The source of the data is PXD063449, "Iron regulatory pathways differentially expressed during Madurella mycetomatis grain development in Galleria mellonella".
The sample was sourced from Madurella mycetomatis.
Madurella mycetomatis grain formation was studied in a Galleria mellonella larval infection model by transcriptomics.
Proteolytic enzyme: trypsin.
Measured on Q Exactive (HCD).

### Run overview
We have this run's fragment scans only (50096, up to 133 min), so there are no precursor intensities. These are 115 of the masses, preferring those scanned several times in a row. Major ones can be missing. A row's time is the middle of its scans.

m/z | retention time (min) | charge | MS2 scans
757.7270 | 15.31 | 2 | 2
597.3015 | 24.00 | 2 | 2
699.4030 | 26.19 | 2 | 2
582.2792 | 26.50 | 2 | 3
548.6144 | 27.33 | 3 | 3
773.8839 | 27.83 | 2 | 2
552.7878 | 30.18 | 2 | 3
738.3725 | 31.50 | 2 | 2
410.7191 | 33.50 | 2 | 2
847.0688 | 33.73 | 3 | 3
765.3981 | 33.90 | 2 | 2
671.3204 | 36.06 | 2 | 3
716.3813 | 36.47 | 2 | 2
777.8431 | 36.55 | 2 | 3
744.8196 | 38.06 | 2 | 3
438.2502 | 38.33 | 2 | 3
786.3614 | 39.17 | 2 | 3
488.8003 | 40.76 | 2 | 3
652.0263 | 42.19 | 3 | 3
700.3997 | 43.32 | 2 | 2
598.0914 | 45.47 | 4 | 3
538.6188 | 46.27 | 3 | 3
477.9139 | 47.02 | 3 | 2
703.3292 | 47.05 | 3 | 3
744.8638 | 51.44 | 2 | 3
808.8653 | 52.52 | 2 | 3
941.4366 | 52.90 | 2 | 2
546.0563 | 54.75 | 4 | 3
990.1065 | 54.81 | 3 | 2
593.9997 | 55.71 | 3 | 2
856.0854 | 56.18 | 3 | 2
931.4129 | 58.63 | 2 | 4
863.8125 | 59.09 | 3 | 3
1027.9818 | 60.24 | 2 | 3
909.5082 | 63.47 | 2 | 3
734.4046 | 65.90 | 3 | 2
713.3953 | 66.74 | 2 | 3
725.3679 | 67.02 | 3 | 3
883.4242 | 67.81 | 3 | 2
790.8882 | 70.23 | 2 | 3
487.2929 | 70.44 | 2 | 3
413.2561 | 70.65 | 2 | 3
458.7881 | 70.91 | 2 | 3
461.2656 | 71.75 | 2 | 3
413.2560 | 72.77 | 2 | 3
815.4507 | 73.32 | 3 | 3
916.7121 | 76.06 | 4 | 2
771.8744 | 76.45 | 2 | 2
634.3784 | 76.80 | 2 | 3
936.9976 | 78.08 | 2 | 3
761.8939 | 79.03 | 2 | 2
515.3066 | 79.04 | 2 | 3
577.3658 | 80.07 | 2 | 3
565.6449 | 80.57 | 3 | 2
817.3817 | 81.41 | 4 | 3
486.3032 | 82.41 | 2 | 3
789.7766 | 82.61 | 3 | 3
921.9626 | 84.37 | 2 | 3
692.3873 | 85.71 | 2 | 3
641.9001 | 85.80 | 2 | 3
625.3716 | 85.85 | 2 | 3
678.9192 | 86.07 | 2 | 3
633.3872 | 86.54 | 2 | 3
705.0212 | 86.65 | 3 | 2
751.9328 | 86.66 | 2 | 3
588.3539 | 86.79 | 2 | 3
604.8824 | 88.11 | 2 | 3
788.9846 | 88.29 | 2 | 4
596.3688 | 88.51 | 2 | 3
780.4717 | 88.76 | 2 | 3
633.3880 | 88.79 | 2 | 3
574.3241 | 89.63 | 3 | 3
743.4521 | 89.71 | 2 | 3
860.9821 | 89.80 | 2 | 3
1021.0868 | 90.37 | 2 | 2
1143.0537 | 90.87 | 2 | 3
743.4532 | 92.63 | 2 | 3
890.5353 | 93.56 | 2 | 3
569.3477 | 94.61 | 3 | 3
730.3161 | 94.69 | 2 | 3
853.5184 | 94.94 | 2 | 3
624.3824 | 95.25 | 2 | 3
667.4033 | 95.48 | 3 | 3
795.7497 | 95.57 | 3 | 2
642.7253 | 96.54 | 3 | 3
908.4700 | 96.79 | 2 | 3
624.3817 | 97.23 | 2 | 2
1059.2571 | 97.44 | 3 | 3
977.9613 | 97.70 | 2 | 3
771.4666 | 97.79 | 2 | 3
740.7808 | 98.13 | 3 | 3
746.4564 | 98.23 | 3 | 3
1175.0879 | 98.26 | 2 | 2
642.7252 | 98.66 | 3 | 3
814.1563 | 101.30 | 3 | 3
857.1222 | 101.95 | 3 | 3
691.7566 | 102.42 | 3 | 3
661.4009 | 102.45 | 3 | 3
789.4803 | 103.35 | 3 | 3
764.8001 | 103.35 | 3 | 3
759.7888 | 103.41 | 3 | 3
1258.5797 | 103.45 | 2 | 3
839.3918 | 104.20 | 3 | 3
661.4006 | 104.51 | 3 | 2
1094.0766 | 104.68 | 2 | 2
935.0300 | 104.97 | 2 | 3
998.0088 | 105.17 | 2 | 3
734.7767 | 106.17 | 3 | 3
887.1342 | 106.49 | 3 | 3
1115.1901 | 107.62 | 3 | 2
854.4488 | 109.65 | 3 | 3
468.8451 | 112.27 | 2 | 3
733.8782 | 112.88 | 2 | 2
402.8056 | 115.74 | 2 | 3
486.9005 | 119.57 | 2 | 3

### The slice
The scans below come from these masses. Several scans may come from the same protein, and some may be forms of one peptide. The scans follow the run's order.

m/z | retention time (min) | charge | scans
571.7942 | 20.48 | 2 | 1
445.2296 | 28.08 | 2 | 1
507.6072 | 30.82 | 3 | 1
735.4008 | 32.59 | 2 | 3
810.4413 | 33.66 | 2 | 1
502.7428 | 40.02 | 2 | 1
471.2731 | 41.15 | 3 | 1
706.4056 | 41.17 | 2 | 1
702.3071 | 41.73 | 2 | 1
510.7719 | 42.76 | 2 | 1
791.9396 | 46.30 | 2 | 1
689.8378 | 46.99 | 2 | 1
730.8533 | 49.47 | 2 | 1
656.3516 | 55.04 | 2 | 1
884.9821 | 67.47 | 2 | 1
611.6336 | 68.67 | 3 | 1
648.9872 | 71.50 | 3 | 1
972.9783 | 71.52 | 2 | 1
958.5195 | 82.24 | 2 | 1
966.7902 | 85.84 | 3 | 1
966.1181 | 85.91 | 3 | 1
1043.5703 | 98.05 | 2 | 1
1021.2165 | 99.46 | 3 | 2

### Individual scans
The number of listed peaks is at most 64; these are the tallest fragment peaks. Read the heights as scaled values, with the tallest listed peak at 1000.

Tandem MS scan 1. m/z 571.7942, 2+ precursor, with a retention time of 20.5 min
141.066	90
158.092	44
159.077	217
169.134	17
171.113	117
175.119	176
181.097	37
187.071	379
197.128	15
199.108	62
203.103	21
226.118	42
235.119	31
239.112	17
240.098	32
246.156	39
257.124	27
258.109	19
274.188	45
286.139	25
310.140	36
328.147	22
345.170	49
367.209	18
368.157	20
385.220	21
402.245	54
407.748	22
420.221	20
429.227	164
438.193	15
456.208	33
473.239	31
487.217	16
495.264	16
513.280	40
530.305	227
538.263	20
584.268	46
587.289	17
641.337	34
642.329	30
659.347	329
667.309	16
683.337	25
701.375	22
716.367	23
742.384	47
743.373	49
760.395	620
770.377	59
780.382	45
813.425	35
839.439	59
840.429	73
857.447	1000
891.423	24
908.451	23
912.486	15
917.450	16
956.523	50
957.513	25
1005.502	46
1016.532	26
Ion assignments:
y1	175.119
y2	274.188
y3	402.245
y4	530.305
y5	659.347
y6	760.395
y7	857.447
y7++	429.227
y8	956.523
b2	187.071
b3	286.139
y1-NH3	158.092
y3-NH3	385.220
y4-NH3	513.280
y5-H2O	641.337
y6-H2O	742.384
y6-NH3	743.373
y7-H2O	839.439
y7-NH3	840.429
y7-H2O++	420.221
a2	159.077
int. VP-CO	169.134
int. PT-CO	171.113
int. PT-H2O	181.097
int. VP	197.128
int. PT	199.108
int. EQ-H2O	240.098
int. QQ	257.124
int. EQ	258.109
int. PTEQ	456.208
int. TEQQ	487.217
int. PTEQQ	584.268
int. PTEQQV	683.337
ID: GEVPTEQQVR [99%]

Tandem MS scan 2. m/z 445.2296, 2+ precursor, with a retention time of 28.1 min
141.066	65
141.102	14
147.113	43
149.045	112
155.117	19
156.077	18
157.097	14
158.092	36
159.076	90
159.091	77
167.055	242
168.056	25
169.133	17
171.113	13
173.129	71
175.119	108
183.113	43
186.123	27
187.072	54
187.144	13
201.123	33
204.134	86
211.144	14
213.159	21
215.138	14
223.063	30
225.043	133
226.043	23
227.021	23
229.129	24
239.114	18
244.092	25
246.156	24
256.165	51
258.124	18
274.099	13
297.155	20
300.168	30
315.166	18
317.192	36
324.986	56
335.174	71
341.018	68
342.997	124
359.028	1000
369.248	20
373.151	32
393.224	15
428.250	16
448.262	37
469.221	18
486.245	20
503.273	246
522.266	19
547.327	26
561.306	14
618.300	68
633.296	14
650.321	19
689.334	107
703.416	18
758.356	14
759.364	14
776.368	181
Ion assignments:
y1	175.119
y2	246.156
y3	317.192
y4	503.273
y5	618.300
y6	689.334
y7	776.368
b2	201.123
y1-NH3	158.092
y2-NH3	229.129
y3-NH3	300.168
y4-NH3	486.245
y7-H2O	758.356
b2-H2O	183.113
a2	173.129
int. ADW	373.151
imm. W	159.091
ID: LSADWAAR [99%]

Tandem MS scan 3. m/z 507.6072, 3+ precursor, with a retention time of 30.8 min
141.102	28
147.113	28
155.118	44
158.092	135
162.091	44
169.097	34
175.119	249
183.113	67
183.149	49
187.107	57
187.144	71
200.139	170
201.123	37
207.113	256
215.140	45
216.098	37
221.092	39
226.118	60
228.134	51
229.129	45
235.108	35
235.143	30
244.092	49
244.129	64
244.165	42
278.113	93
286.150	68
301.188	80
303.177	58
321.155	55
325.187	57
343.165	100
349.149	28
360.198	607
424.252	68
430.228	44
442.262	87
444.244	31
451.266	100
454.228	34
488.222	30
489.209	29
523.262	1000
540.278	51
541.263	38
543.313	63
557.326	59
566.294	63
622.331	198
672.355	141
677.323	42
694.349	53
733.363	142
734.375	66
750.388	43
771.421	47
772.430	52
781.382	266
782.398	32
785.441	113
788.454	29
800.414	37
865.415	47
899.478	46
Ion assignments:
y1	175.119
y3	303.177
y4	360.198
y5	523.262
y6	622.331
y7	750.388
y8	865.415
y10++	540.278
b4	442.262
b5	543.313
b7	771.421
b8	899.478
y1-NH3	158.092
y2-NH3	229.129
y3-NH3	286.150
y7-NH3	733.363
b3-H2O	325.187
b4-H2O	424.252
a2	187.107
int. VT-H2O	183.113
int. TL-CO	187.144
int. QV-CO	200.139
int. VT	201.123
int. TL	215.140
int. DQ-CO	216.098
int. YG	221.092
int. QV	228.134
int. DQ	244.092
int. DK	244.129
int. YGG	278.113
int. YGGA	349.149
int. DKVT	444.244
ID: VDKVTLDQVYGGAR [99%]

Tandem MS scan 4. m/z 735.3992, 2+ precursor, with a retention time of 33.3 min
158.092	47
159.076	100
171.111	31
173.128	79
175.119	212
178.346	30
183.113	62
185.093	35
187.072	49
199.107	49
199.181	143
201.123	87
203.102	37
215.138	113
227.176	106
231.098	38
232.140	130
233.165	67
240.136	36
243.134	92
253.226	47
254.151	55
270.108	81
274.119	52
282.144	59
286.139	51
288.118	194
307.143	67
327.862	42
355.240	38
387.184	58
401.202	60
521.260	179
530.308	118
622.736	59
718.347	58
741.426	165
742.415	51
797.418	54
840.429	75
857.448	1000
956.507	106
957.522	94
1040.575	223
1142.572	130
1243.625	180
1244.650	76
Compared with scan 1, this peptide measures about 327.21 Da heavier. Recurring here: that scan's y1, y4, y7 and y8.
Ion assignments:
y1	175.119
y4	530.308
y7	857.448
y8	956.507
y10	1142.572
y11	1243.625
b2	227.176
y1-NH3	158.092
y7-NH3	840.429
a2	199.181
int. TG	159.076
int. PT-CO	171.111
int. GE	187.072
int. PT	199.107
int. TE-CO	203.102
int. LT	215.138
int. TE	231.098
int. TGE-H2O	270.108
int. GEV	286.139
int. TGE	288.118
int. LTGE	401.202
ID: LLTGEVPTEQQVR [99%]

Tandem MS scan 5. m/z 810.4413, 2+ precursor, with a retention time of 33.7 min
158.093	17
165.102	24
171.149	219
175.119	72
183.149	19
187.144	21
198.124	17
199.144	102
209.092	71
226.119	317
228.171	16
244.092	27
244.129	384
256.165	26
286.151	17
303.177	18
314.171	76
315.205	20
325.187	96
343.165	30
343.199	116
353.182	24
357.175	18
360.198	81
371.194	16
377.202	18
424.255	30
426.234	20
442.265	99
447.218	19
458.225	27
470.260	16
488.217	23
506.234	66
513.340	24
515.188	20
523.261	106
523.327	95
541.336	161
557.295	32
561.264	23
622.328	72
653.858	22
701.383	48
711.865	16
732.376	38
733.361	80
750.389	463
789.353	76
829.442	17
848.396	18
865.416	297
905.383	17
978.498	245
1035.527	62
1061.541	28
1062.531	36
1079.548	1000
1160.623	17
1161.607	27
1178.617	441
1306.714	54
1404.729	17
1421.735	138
Compared with scan 3, the neutral mass is about 99.07 Da heavier. Shared peaks include that scan's y1, y3, y4, y5, y6, y7 and y8. Shifted by that mass: that scan's b4 to 541.336 (b5 here).
Ion assignments:
y1	175.119
y3	303.177
y4	360.198
y5	523.261
y6	622.328
y7	750.389
y8	865.416
y9	978.498
y10	1079.548
y11	1178.617
y12	1306.714
y12++	653.858
y13	1421.735
b2	199.144
b3	314.171
b4	442.265
b5	541.336
y1-NH3	158.093
y3-NH3	286.151
y5-NH3	506.234
y7-NH3	733.361
y8-NH3	848.396
y10-H2O	1061.541
b4-H2O	424.255
b5-H2O	523.327
a2	171.149
a5	513.340
int. KV	228.171
int. DQ	244.092
int. DK	244.129
int. VDK	343.199
int. LDQ	357.175
int. TLDQ	458.225
ID: VVDKVTLDQVYGGAR [99%]

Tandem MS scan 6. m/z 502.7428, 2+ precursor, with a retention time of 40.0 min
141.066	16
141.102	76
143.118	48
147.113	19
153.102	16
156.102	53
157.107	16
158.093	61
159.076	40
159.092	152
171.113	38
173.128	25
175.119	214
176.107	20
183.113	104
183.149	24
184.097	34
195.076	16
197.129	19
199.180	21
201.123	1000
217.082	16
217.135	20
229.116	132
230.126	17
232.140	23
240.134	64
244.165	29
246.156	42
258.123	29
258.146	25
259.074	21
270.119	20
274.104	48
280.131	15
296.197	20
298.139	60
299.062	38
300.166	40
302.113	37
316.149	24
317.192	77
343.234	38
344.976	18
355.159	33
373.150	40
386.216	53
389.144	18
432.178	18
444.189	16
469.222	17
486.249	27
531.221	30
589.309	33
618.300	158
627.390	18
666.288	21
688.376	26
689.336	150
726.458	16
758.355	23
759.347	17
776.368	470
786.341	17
Against scan 2, the neutral mass is about 115.03 Da heavier. The peaks in common include that scan's y1, y2, y3, y5, y6 and y7. Shifted by that mass: scan 2's b2 to 316.149 (b3 here).
Ion assignments:
y1	175.119
y2	246.156
y3	317.192
y5	618.300
y6	689.336
y7	776.368
b2	229.116
b3	316.149
y1-H2O	157.107
y1-NH3	158.093
y3-NH3	300.166
y4-NH3	486.249
y7-H2O	758.355
y7-NH3	759.347
b3-H2O	298.139
a2	201.123
int. SA-H2O	141.066
int. SA	159.076
int. WA-CO	230.126
int. WA	258.123
int. SAD	274.104
int. DW	302.113
int. ADW	373.150
int. ADWA	444.189
imm. W	159.092
ID: DLSADWAAR [99%]

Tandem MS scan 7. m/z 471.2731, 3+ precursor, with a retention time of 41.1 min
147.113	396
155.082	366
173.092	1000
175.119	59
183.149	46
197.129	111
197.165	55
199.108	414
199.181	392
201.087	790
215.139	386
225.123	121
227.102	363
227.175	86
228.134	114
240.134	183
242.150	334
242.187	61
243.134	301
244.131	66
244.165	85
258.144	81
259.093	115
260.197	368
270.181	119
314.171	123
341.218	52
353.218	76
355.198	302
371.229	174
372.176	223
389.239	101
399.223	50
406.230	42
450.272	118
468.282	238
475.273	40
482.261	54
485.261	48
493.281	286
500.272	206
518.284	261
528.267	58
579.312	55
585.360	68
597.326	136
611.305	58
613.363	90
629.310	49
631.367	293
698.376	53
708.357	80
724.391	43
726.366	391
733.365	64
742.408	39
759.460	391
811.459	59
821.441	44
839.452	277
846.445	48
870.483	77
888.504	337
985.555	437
Ion assignments:
y1	147.113
y2	260.197
y3	389.239
y4	518.284
y5	631.367
y6	759.460
y7	888.504
y8	985.555
y8++	493.281
b2	201.087
b3	314.171
y2-H2O	242.187
y3-H2O	371.229
y4-H2O	500.272
a2	173.092
int. PE-CO	199.108
int. LL-CO	199.181
int. EL-CO	215.139
int. EL-H2O	225.123
int. PE	227.102
int. LL	227.175
int. EK-H2O	240.134
int. EL	243.134
int. EK	258.144
int. EE	259.093
int. PEK	355.198
int. IEE	372.176
int. LPEK	468.282
int. IEEI	485.261
int. PEKIE	597.326
int. PEKIEE	726.366
ID: AELLPEKIEEIK [99%]

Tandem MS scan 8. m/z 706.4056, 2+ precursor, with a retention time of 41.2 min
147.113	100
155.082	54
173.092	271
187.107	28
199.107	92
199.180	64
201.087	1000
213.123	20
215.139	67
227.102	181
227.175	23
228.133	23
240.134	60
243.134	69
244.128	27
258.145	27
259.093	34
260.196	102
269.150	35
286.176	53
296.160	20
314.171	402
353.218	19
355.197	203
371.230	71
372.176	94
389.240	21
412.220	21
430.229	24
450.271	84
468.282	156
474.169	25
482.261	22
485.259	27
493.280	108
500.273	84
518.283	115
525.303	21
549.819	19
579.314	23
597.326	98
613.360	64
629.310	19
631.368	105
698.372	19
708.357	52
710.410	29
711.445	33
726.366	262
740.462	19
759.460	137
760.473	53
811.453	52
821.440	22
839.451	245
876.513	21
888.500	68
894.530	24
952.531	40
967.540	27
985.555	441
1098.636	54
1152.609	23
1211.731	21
The same neutral mass as scan 7, at another charge and at about the same time. Recurring here: that scan's y2, y3, y4, y5, y6, y7, y8 and y8++.
Ion assignments:
y1	147.113
y2	260.196
y3	389.240
y4	518.283
y5	631.368
y6	759.460
y7	888.500
y8	985.555
y8++	493.280
y9	1098.636
y9++	549.819
y10	1211.731
b2	201.087
b3	314.171
b8	894.530
b10	1152.609
y3-H2O	371.230
y4-H2O	500.273
y5-H2O	613.360
y8-H2O	967.540
b3-H2O	296.160
b8-H2O	876.513
a2	173.092
a3	286.176
int. PE-CO	199.107
int. LL-CO	199.180
int. EL-CO	215.139
int. PE	227.102
int. LL	227.175
int. EK-H2O	240.134
int. EL	243.134
int. EK	258.145
int. EE	259.093
int. PEK	355.197
int. IEE	372.176
int. LPEK	468.282
int. IEEI	485.259
int. PEKIE	597.326
int. PEKIEE	726.366
ID: AELLPEKIEEIK [99%]

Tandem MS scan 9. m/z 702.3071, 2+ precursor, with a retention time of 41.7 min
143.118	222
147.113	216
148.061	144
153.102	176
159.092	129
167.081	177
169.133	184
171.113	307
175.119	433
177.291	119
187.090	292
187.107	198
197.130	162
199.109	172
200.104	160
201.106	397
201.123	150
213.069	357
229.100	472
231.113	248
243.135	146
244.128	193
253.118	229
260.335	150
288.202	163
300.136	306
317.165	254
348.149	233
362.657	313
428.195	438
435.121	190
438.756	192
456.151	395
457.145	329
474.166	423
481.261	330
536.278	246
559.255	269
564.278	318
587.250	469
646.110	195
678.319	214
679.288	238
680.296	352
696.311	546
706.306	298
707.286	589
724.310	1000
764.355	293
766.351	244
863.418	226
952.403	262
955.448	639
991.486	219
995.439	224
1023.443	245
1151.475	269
Ion assignments:
y2	253.118
b4	474.166
b5	587.250
b6	724.310
b6++	362.657
b8	952.403
b9	1023.443
b4-H2O	456.151
b6-H2O	706.306
a5	559.255
a6	696.311
a9	995.439
int. PMA	300.136
int. PMAQ	428.195
int. PTDLH	564.278
ID: C[+57.0215]PTDLHPMAQFS [99%]

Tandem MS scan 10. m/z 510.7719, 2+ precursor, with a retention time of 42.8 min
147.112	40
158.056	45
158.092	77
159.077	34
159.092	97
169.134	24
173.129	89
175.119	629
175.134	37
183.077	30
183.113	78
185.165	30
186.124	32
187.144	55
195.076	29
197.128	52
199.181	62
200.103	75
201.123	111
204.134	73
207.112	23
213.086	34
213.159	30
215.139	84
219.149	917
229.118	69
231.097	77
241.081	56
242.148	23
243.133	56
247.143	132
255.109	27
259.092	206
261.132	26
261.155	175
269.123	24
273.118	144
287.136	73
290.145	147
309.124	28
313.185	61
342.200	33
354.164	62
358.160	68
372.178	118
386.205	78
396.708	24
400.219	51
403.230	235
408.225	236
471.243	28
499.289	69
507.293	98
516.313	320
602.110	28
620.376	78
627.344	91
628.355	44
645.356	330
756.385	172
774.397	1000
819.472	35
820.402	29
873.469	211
Ion assignments:
y1	175.119
y2	290.145
y3	403.230
y4	516.313
y5	645.356
y6	774.397
y7	873.469
b2	247.143
y1-NH3	158.092
y2-NH3	273.118
y3-NH3	386.205
y4-NH3	499.289
y5-H2O	627.344
y6-H2O	756.385
a2	219.149
int. VE-CO	201.123
int. EL-CO	215.139
int. VE	229.118
int. EE-CO	231.097
int. EE-H2O	241.081
int. EL	243.133
int. EE	259.092
int. LID	342.200
int. EEL-H2O	354.164
int. VEE	358.160
int. EEL	372.178
int. VEEL	471.243
ID: FVEELIDR [99%]

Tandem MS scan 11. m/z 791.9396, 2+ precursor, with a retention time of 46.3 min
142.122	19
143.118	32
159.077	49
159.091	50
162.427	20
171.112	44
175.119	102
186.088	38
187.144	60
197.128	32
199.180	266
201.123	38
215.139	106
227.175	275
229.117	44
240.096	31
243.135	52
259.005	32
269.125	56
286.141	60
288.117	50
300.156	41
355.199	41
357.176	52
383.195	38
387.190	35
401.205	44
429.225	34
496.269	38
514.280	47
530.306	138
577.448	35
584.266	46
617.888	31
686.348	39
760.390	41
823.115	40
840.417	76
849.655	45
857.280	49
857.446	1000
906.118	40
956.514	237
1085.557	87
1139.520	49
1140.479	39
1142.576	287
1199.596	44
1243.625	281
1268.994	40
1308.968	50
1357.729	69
Against scan 4, this peptide measures about 113.08 Da heavier. Recurring here: scan 4's b2, y1, y4, y7, y8, y10 and y11.
Ion assignments:
y1	175.119
y4	530.306
y6	760.390
y7	857.446
y7++	429.225
y8	956.514
y9	1085.557
y10	1142.576
y11	1243.625
b2	227.175
y7-NH3	840.417
a2	199.180
int. TG	159.077
int. LT-CO	187.144
int. VP	197.128
int. EV-CO	201.123
int. LT	215.139
int. EV	229.117
int. GEV	286.141
int. TGE	288.117
int. TGEV	387.190
int. LTGE	401.205
int. PTEQQ	584.266
ID: LLLTGEVPTEQQVR [99%]

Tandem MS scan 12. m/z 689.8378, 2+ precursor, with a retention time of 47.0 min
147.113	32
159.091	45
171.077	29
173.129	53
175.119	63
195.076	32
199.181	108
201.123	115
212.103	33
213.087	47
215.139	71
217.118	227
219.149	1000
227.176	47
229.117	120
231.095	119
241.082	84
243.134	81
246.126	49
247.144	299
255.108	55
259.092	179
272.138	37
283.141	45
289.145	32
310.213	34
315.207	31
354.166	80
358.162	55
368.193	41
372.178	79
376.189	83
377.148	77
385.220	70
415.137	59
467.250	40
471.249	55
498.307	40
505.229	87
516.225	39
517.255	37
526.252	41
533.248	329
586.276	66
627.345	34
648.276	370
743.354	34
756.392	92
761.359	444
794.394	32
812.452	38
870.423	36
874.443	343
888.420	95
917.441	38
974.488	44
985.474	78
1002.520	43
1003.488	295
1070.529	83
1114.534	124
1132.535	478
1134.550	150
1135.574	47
Against scan 10, this peptide measures about 358.13 Da heavier. The peaks in common include scan 10's b2. Moved by the same mass: that scan's y1 to 533.248 (y4 here), y2 to 648.276 (y5 here), y3 to 761.359 (y6 here), y4 to 874.443 (y7 here), y5 to 1003.488 (y8 here).
Ion assignments:
y2	217.118
y3	377.148
y4	533.248
y5	648.276
y6	761.359
y7	874.443
y8	1003.488
y9	1132.535
b2	247.144
b3	376.189
b4	505.229
b8	1002.520
y4-NH3	516.225
y6-H2O	743.354
y6-H2O++	372.178
y8-H2O	985.474
a2	219.149
int. LI-CO	199.181
int. VE-CO	201.123
int. EL-CO	215.139
int. LI	227.176
int. VE	229.117
int. EE-CO	231.095
int. EE-H2O	241.082
int. EL	243.134
int. EE	259.092
int. DR	272.138
int. VEE	358.162
int. IDR	385.220
ID: FVEELIDRC[+57.0215]PT [99%]

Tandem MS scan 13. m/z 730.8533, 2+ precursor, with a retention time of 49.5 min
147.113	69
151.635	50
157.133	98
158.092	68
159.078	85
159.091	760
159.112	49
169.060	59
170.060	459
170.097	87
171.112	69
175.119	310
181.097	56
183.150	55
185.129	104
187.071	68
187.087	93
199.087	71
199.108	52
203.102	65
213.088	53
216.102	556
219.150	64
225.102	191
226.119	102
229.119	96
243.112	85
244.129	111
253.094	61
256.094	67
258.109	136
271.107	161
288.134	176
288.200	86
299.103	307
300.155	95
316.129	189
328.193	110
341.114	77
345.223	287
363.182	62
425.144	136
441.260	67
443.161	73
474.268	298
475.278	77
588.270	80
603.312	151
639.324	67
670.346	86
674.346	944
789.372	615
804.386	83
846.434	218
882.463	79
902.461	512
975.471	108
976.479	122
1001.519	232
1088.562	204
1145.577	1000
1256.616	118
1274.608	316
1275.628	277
Ion assignments:
y1	175.119
y2	288.200
y3	345.223
y4	474.268
y5	603.312
y6	674.346
y7	789.372
y8	902.461
y9	1001.519
y10	1088.562
y11	1145.577
y12	1274.608
b2	316.129
y1-NH3	158.092
y3-NH3	328.193
y12-H2O	1256.616
a2	288.134
int. EG-CO	159.078
int. EG-H2O	169.060
int. GI	171.112
int. EG	187.071
int. GSV-H2O	226.119
int. LD	229.119
int. GSV	244.129
int. LDA	300.155
imm. W	159.091
ID: WEGSVLDAEEGIR [99%]

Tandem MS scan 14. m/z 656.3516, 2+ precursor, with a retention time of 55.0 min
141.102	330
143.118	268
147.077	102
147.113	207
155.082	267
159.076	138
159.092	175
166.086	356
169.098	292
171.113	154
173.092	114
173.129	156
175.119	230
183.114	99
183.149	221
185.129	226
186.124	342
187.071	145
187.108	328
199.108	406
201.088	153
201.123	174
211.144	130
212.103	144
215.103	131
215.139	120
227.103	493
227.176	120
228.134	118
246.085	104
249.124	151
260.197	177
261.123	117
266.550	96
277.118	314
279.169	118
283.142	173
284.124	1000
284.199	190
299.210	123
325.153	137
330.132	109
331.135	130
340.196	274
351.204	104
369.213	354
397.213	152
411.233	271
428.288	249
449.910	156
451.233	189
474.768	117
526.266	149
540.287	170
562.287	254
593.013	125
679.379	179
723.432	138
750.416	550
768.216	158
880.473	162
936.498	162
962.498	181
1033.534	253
Ion assignments:
y1	166.086
y2	279.169
y5	562.287
b2	169.098
b4	283.142
b5	411.233
b6	540.287
b8	750.416
b11	1033.534
a2	141.102
int. PGG	212.103
int. PEG	284.124
int. PGGK	340.196
ID: APGGKEPLPEGLF [99%]

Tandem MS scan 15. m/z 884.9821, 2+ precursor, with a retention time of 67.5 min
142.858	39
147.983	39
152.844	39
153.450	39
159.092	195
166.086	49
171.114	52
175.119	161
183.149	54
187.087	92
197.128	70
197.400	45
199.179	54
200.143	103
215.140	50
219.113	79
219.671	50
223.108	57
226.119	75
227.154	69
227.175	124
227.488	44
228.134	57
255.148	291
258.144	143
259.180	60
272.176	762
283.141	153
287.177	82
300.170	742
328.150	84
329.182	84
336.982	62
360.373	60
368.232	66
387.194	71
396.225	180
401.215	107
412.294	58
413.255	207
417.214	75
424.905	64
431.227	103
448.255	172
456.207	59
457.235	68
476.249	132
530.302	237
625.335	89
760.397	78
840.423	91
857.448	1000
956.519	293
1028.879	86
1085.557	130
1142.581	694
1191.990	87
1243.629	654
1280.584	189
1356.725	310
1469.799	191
Compared with scan 11, the neutral mass is about 186.08 Da heavier. Recurring here: scan 11's y1, y4, y6, y7, y8, y9, y10 and y11. Moved by the same mass: scan 11's b2 to 413.255 (b3 here).
Ion assignments:
y1	175.119
y4	530.302
y6	760.397
y7	857.448
y8	956.519
y9	1085.557
y10	1142.581
y11	1243.629
y12	1356.725
y13	1469.799
b2	300.170
b3	413.255
y7-NH3	840.423
a2	272.176
int. VP	197.128
int. LL-CO	199.179
int. LT	215.140
int. LL	227.175
int. QV	228.134
int. PTE	328.150
int. PTEQ	456.207
imm. W	159.092
ID: WLLLTGEVPTEQQVR [99%]

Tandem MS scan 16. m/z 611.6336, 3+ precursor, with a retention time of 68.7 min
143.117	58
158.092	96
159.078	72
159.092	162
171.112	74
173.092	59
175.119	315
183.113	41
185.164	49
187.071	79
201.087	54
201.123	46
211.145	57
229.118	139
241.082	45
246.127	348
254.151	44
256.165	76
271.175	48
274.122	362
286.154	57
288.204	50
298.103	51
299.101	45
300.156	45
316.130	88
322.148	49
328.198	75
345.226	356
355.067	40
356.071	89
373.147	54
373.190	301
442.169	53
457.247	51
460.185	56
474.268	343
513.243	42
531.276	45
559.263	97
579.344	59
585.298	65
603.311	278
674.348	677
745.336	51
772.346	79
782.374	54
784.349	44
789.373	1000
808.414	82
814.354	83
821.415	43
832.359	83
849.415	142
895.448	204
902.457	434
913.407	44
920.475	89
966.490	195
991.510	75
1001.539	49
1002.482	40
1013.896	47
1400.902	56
Compared with scan 13, the neutral mass is about 372.19 Da heavier. Shared peaks include scan 13's y2, y3, y4, y5, y6, y7, y8 and y9.
Ion assignments:
y1	175.119
y2	288.204
y3	345.226
y4	474.268
y5	603.311
y6	674.348
y7	789.373
y8	902.457
y9	1001.539
b2	274.122
b3	373.190
b4	559.263
b6	745.336
b7	832.359
y1-NH3	158.092
y2-NH3	271.175
y3-NH3	328.198
y4-NH3	457.247
y5-H2O	585.298
y7-NH3	772.346
b7-H2O	814.354
a2	246.127
a4	531.276
int. GI-CO	143.117
int. EG-CO	159.078
int. GI	171.112
int. AE-CO	173.092
int. EG	187.071
int. AE	201.087
int. LD-CO	201.123
int. LD	229.118
int. VW	286.154
int. LDA	300.156
int. WE	316.130
int. WEGS	460.185
imm. W	159.092
ID: C[+57.0215]LVWEGSVLDAEEGIR [99%]

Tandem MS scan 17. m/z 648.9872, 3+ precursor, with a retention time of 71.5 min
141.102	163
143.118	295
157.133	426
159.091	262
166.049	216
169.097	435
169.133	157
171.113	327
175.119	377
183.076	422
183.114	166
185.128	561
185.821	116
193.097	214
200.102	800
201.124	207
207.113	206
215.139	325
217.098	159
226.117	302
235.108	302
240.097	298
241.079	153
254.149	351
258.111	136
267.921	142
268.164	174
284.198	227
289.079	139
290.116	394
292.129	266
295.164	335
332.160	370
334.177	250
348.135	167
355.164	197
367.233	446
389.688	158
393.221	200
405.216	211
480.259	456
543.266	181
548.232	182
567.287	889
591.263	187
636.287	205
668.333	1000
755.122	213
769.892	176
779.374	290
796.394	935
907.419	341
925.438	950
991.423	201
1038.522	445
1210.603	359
Ion assignments:
y1	175.119
y3	393.221
y4	480.259
y5	567.287
y6	668.333
y7	796.394
y8	925.438
y9	1038.522
y11	1210.603
b2	200.102
b6	636.287
b9	907.419
y7-NH3	779.374
y7-H2O++	389.688
b2-NH3	183.076
int. AV-CO	143.118
int. AL-CO	157.133
int. AV	171.113
int. VT-H2O	183.114
int. AL	185.128
int. VT	201.124
int. FS-CO	207.113
int. FS-H2O	217.098
int. FS	235.108
int. SMA	290.116
ID: AQFSMAVTALEQTSSFAR [99%]

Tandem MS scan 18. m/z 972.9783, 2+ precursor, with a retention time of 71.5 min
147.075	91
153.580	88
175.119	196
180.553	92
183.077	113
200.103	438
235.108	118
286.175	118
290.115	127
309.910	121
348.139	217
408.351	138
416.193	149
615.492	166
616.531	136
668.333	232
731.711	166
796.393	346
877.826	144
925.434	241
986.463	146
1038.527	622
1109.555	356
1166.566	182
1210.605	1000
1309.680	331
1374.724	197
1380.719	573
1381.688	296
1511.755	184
Same neutral mass as scan 17, in a different charge state and at about the same time. Shared peaks include scan 17's b2, y1, y6, y7, y8, y9 and y11.
Ion assignments:
y1	175.119
y6	668.333
y7	796.393
y8	925.434
y9	1038.527
y10	1109.555
y11	1210.605
y12	1309.680
y13	1380.719
y14	1511.755
b2	200.103
b2-NH3	183.077
b4-H2O	416.193
int. FS	235.108
int. TAL	286.175
int. SMA	290.115
ID: AQFSMAVTALEQTSSFAR [99%]

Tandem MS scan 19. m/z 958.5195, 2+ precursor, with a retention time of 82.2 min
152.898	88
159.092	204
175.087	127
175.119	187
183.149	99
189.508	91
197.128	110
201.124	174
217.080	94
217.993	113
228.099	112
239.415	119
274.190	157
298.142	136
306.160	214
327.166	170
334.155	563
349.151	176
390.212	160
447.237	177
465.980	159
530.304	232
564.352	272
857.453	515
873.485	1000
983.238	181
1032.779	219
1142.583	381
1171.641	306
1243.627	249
Against scan 15, the neutral mass is about 147.07 Da heavier. Shared peaks include scan 15's y1, y4, y7, y10 and y11. Moved by the same mass: that scan's b2 to 447.237 (b3 here).
Ion assignments:
y1	175.119
y2	274.190
y4	530.304
y7	857.453
y10	1142.583
y11	1243.627
b2	334.155
b3	447.237
a2	306.160
int. VP	197.128
imm. W	159.092
ID: FWLLLTGEVPTEQQVR [99%]

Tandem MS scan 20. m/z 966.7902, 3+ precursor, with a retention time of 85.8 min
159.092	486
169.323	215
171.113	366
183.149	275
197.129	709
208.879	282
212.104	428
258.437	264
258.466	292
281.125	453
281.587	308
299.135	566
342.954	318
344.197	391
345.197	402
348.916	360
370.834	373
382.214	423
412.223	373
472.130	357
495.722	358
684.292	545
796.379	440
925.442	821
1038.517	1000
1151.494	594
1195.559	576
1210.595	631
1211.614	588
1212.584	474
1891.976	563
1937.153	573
Ion assignments:
y7	796.379
y8	925.442
y9	1038.517
y11	1210.595
b10	1151.494
b12-H2O++	684.292
ID: C[+57.0215]PTDLHPMAQFSMAVTALEQTSSFAR as its M+2 isotope [60%]

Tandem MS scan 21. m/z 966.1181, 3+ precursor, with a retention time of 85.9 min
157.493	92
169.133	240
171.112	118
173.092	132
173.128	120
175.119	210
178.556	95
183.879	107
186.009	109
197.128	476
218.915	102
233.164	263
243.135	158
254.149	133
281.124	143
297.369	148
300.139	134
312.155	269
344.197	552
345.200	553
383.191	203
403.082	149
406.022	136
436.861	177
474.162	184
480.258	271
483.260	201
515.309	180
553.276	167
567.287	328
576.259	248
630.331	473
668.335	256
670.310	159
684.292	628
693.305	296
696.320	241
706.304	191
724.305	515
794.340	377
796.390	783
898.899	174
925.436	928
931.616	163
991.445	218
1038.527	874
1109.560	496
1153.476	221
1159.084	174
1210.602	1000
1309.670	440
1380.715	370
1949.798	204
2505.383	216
Relative to scan 18, the neutral mass is about 951.39 Da heavier. Shared peaks include scan 18's y6, y7, y8, y9, y10, y11, y12 and y13.
Ion assignments:
y1	175.119
y4	480.258
y5	567.287
y6	668.335
y7	796.390
y8	925.436
y9	1038.527
y10	1109.560
y11	1210.602
y12	1309.670
y13	1380.715
b4	474.162
b6	724.305
b10++	576.259
b12++	693.305
b14++	794.340
b6-H2O	706.304
b12-H2O++	684.292
int. AV	171.112
int. TA	173.092
int. LE	243.135
int. PMA	300.139
ID: C[+57.0215]PTDLHPMAQFSMAVTALEQTSSFAR [99%]

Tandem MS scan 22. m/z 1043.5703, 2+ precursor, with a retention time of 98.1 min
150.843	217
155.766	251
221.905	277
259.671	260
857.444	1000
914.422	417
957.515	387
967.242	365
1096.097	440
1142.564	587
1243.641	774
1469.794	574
Against scan 19, the neutral mass is about 170.10 Da heavier. Recurring here: scan 19's y7, y10 and y11.
Ion assignments:
y7	857.444
y10	1142.564
y11	1243.641
y13	1469.794
ID: GLFWLLLTGEVPTEQQVR [60%]

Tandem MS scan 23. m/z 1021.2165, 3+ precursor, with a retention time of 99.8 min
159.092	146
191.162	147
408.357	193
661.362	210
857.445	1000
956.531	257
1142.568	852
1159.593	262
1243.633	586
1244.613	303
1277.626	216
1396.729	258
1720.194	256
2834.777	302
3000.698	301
Compared with scan 19, the neutral mass is about 1145.60 Da heavier. The peaks in common include scan 19's y7, y10 and y11.
Ion assignments:
y7	857.445
y8	956.531
y10	1142.568
y11	1243.633
imm. W	159.092
ID: APGGKEPLPEGLFWLLLTGEVPTEQQVR [60%]

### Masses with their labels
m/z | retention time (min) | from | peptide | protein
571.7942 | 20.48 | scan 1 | GEVPTEQQVR | Citrate synthase (A0A175VXP6)
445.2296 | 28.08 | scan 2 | LSADWAAR | Citrate synthase (A0A175VXP6)
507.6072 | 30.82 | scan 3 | VDKVTLDQVYGGAR | Citrate synthase (A0A175VXP6)
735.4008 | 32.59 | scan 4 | LLTGEVPTEQQVR | Citrate synthase (A0A175VXP6)
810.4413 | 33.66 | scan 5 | VVDKVTLDQVYGGAR | Citrate synthase (A0A175VXP6)
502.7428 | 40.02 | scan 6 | DLSADWAAR | Citrate synthase (A0A175VXP6)
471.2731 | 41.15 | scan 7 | AELLPEKIEEIK | Citrate synthase (A0A175VXP6)
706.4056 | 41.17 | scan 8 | AELLPEKIEEIK | Citrate synthase (A0A175VXP6)
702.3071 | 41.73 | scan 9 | C[+57.0215]PTDLHPMAQFS | Citrate synthase (A0A175VXP6)
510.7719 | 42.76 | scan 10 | FVEELIDR | Citrate synthase (A0A175VXP6)
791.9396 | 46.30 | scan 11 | LLLTGEVPTEQQVR | Citrate synthase (A0A175VXP6)
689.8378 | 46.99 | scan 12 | FVEELIDRC[+57.0215]PT | Citrate synthase (A0A175VXP6)
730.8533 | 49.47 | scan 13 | WEGSVLDAEEGIR | Citrate synthase (A0A175VXP6)
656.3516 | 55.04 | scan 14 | APGGKEPLPEGLF | Citrate synthase (A0A175VXP6)
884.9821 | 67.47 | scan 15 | WLLLTGEVPTEQQVR | Citrate synthase (A0A175VXP6)
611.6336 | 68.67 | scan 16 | C[+57.0215]LVWEGSVLDAEEGIR | Citrate synthase (A0A175VXP6)
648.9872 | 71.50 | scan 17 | AQFSMAVTALEQTSSFAR | Citrate synthase (A0A175VXP6)
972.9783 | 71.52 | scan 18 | AQFSMAVTALEQTSSFAR | Citrate synthase (A0A175VXP6)
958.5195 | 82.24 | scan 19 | FWLLLTGEVPTEQQVR | Citrate synthase (A0A175VXP6)
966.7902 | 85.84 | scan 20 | C[+57.0215]PTDLHPMAQFSMAVTALEQTSSFAR as its M+2 isotope (uncertain) | Citrate synthase (A0A175VXP6), if the peptide is right
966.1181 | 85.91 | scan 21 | C[+57.0215]PTDLHPMAQFSMAVTALEQTSSFAR | Citrate synthase (A0A175VXP6)
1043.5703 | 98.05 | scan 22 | GLFWLLLTGEVPTEQQVR (uncertain) | Citrate synthase (A0A175VXP6), if the peptide is right
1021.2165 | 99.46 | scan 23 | APGGKEPLPEGLFWLLLTGEVPTEQQVR (uncertain) | Citrate synthase (A0A175VXP6), if the peptide is right

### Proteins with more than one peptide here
- Scans 1, 2, 3, 4, 5, 6, 7, 8, 9, 10, 11, 12, 13, 14, 15, 16, 17, 18, 19 and 21: 18 peptides of Citrate synthase (MMYC01_206913, A0A175VXP6). These scans cover residues 46-57, 67-81, 85-100, 116-152 and 158-191 of its 472 residues. Scans 20, 22 and 23 may belong here too.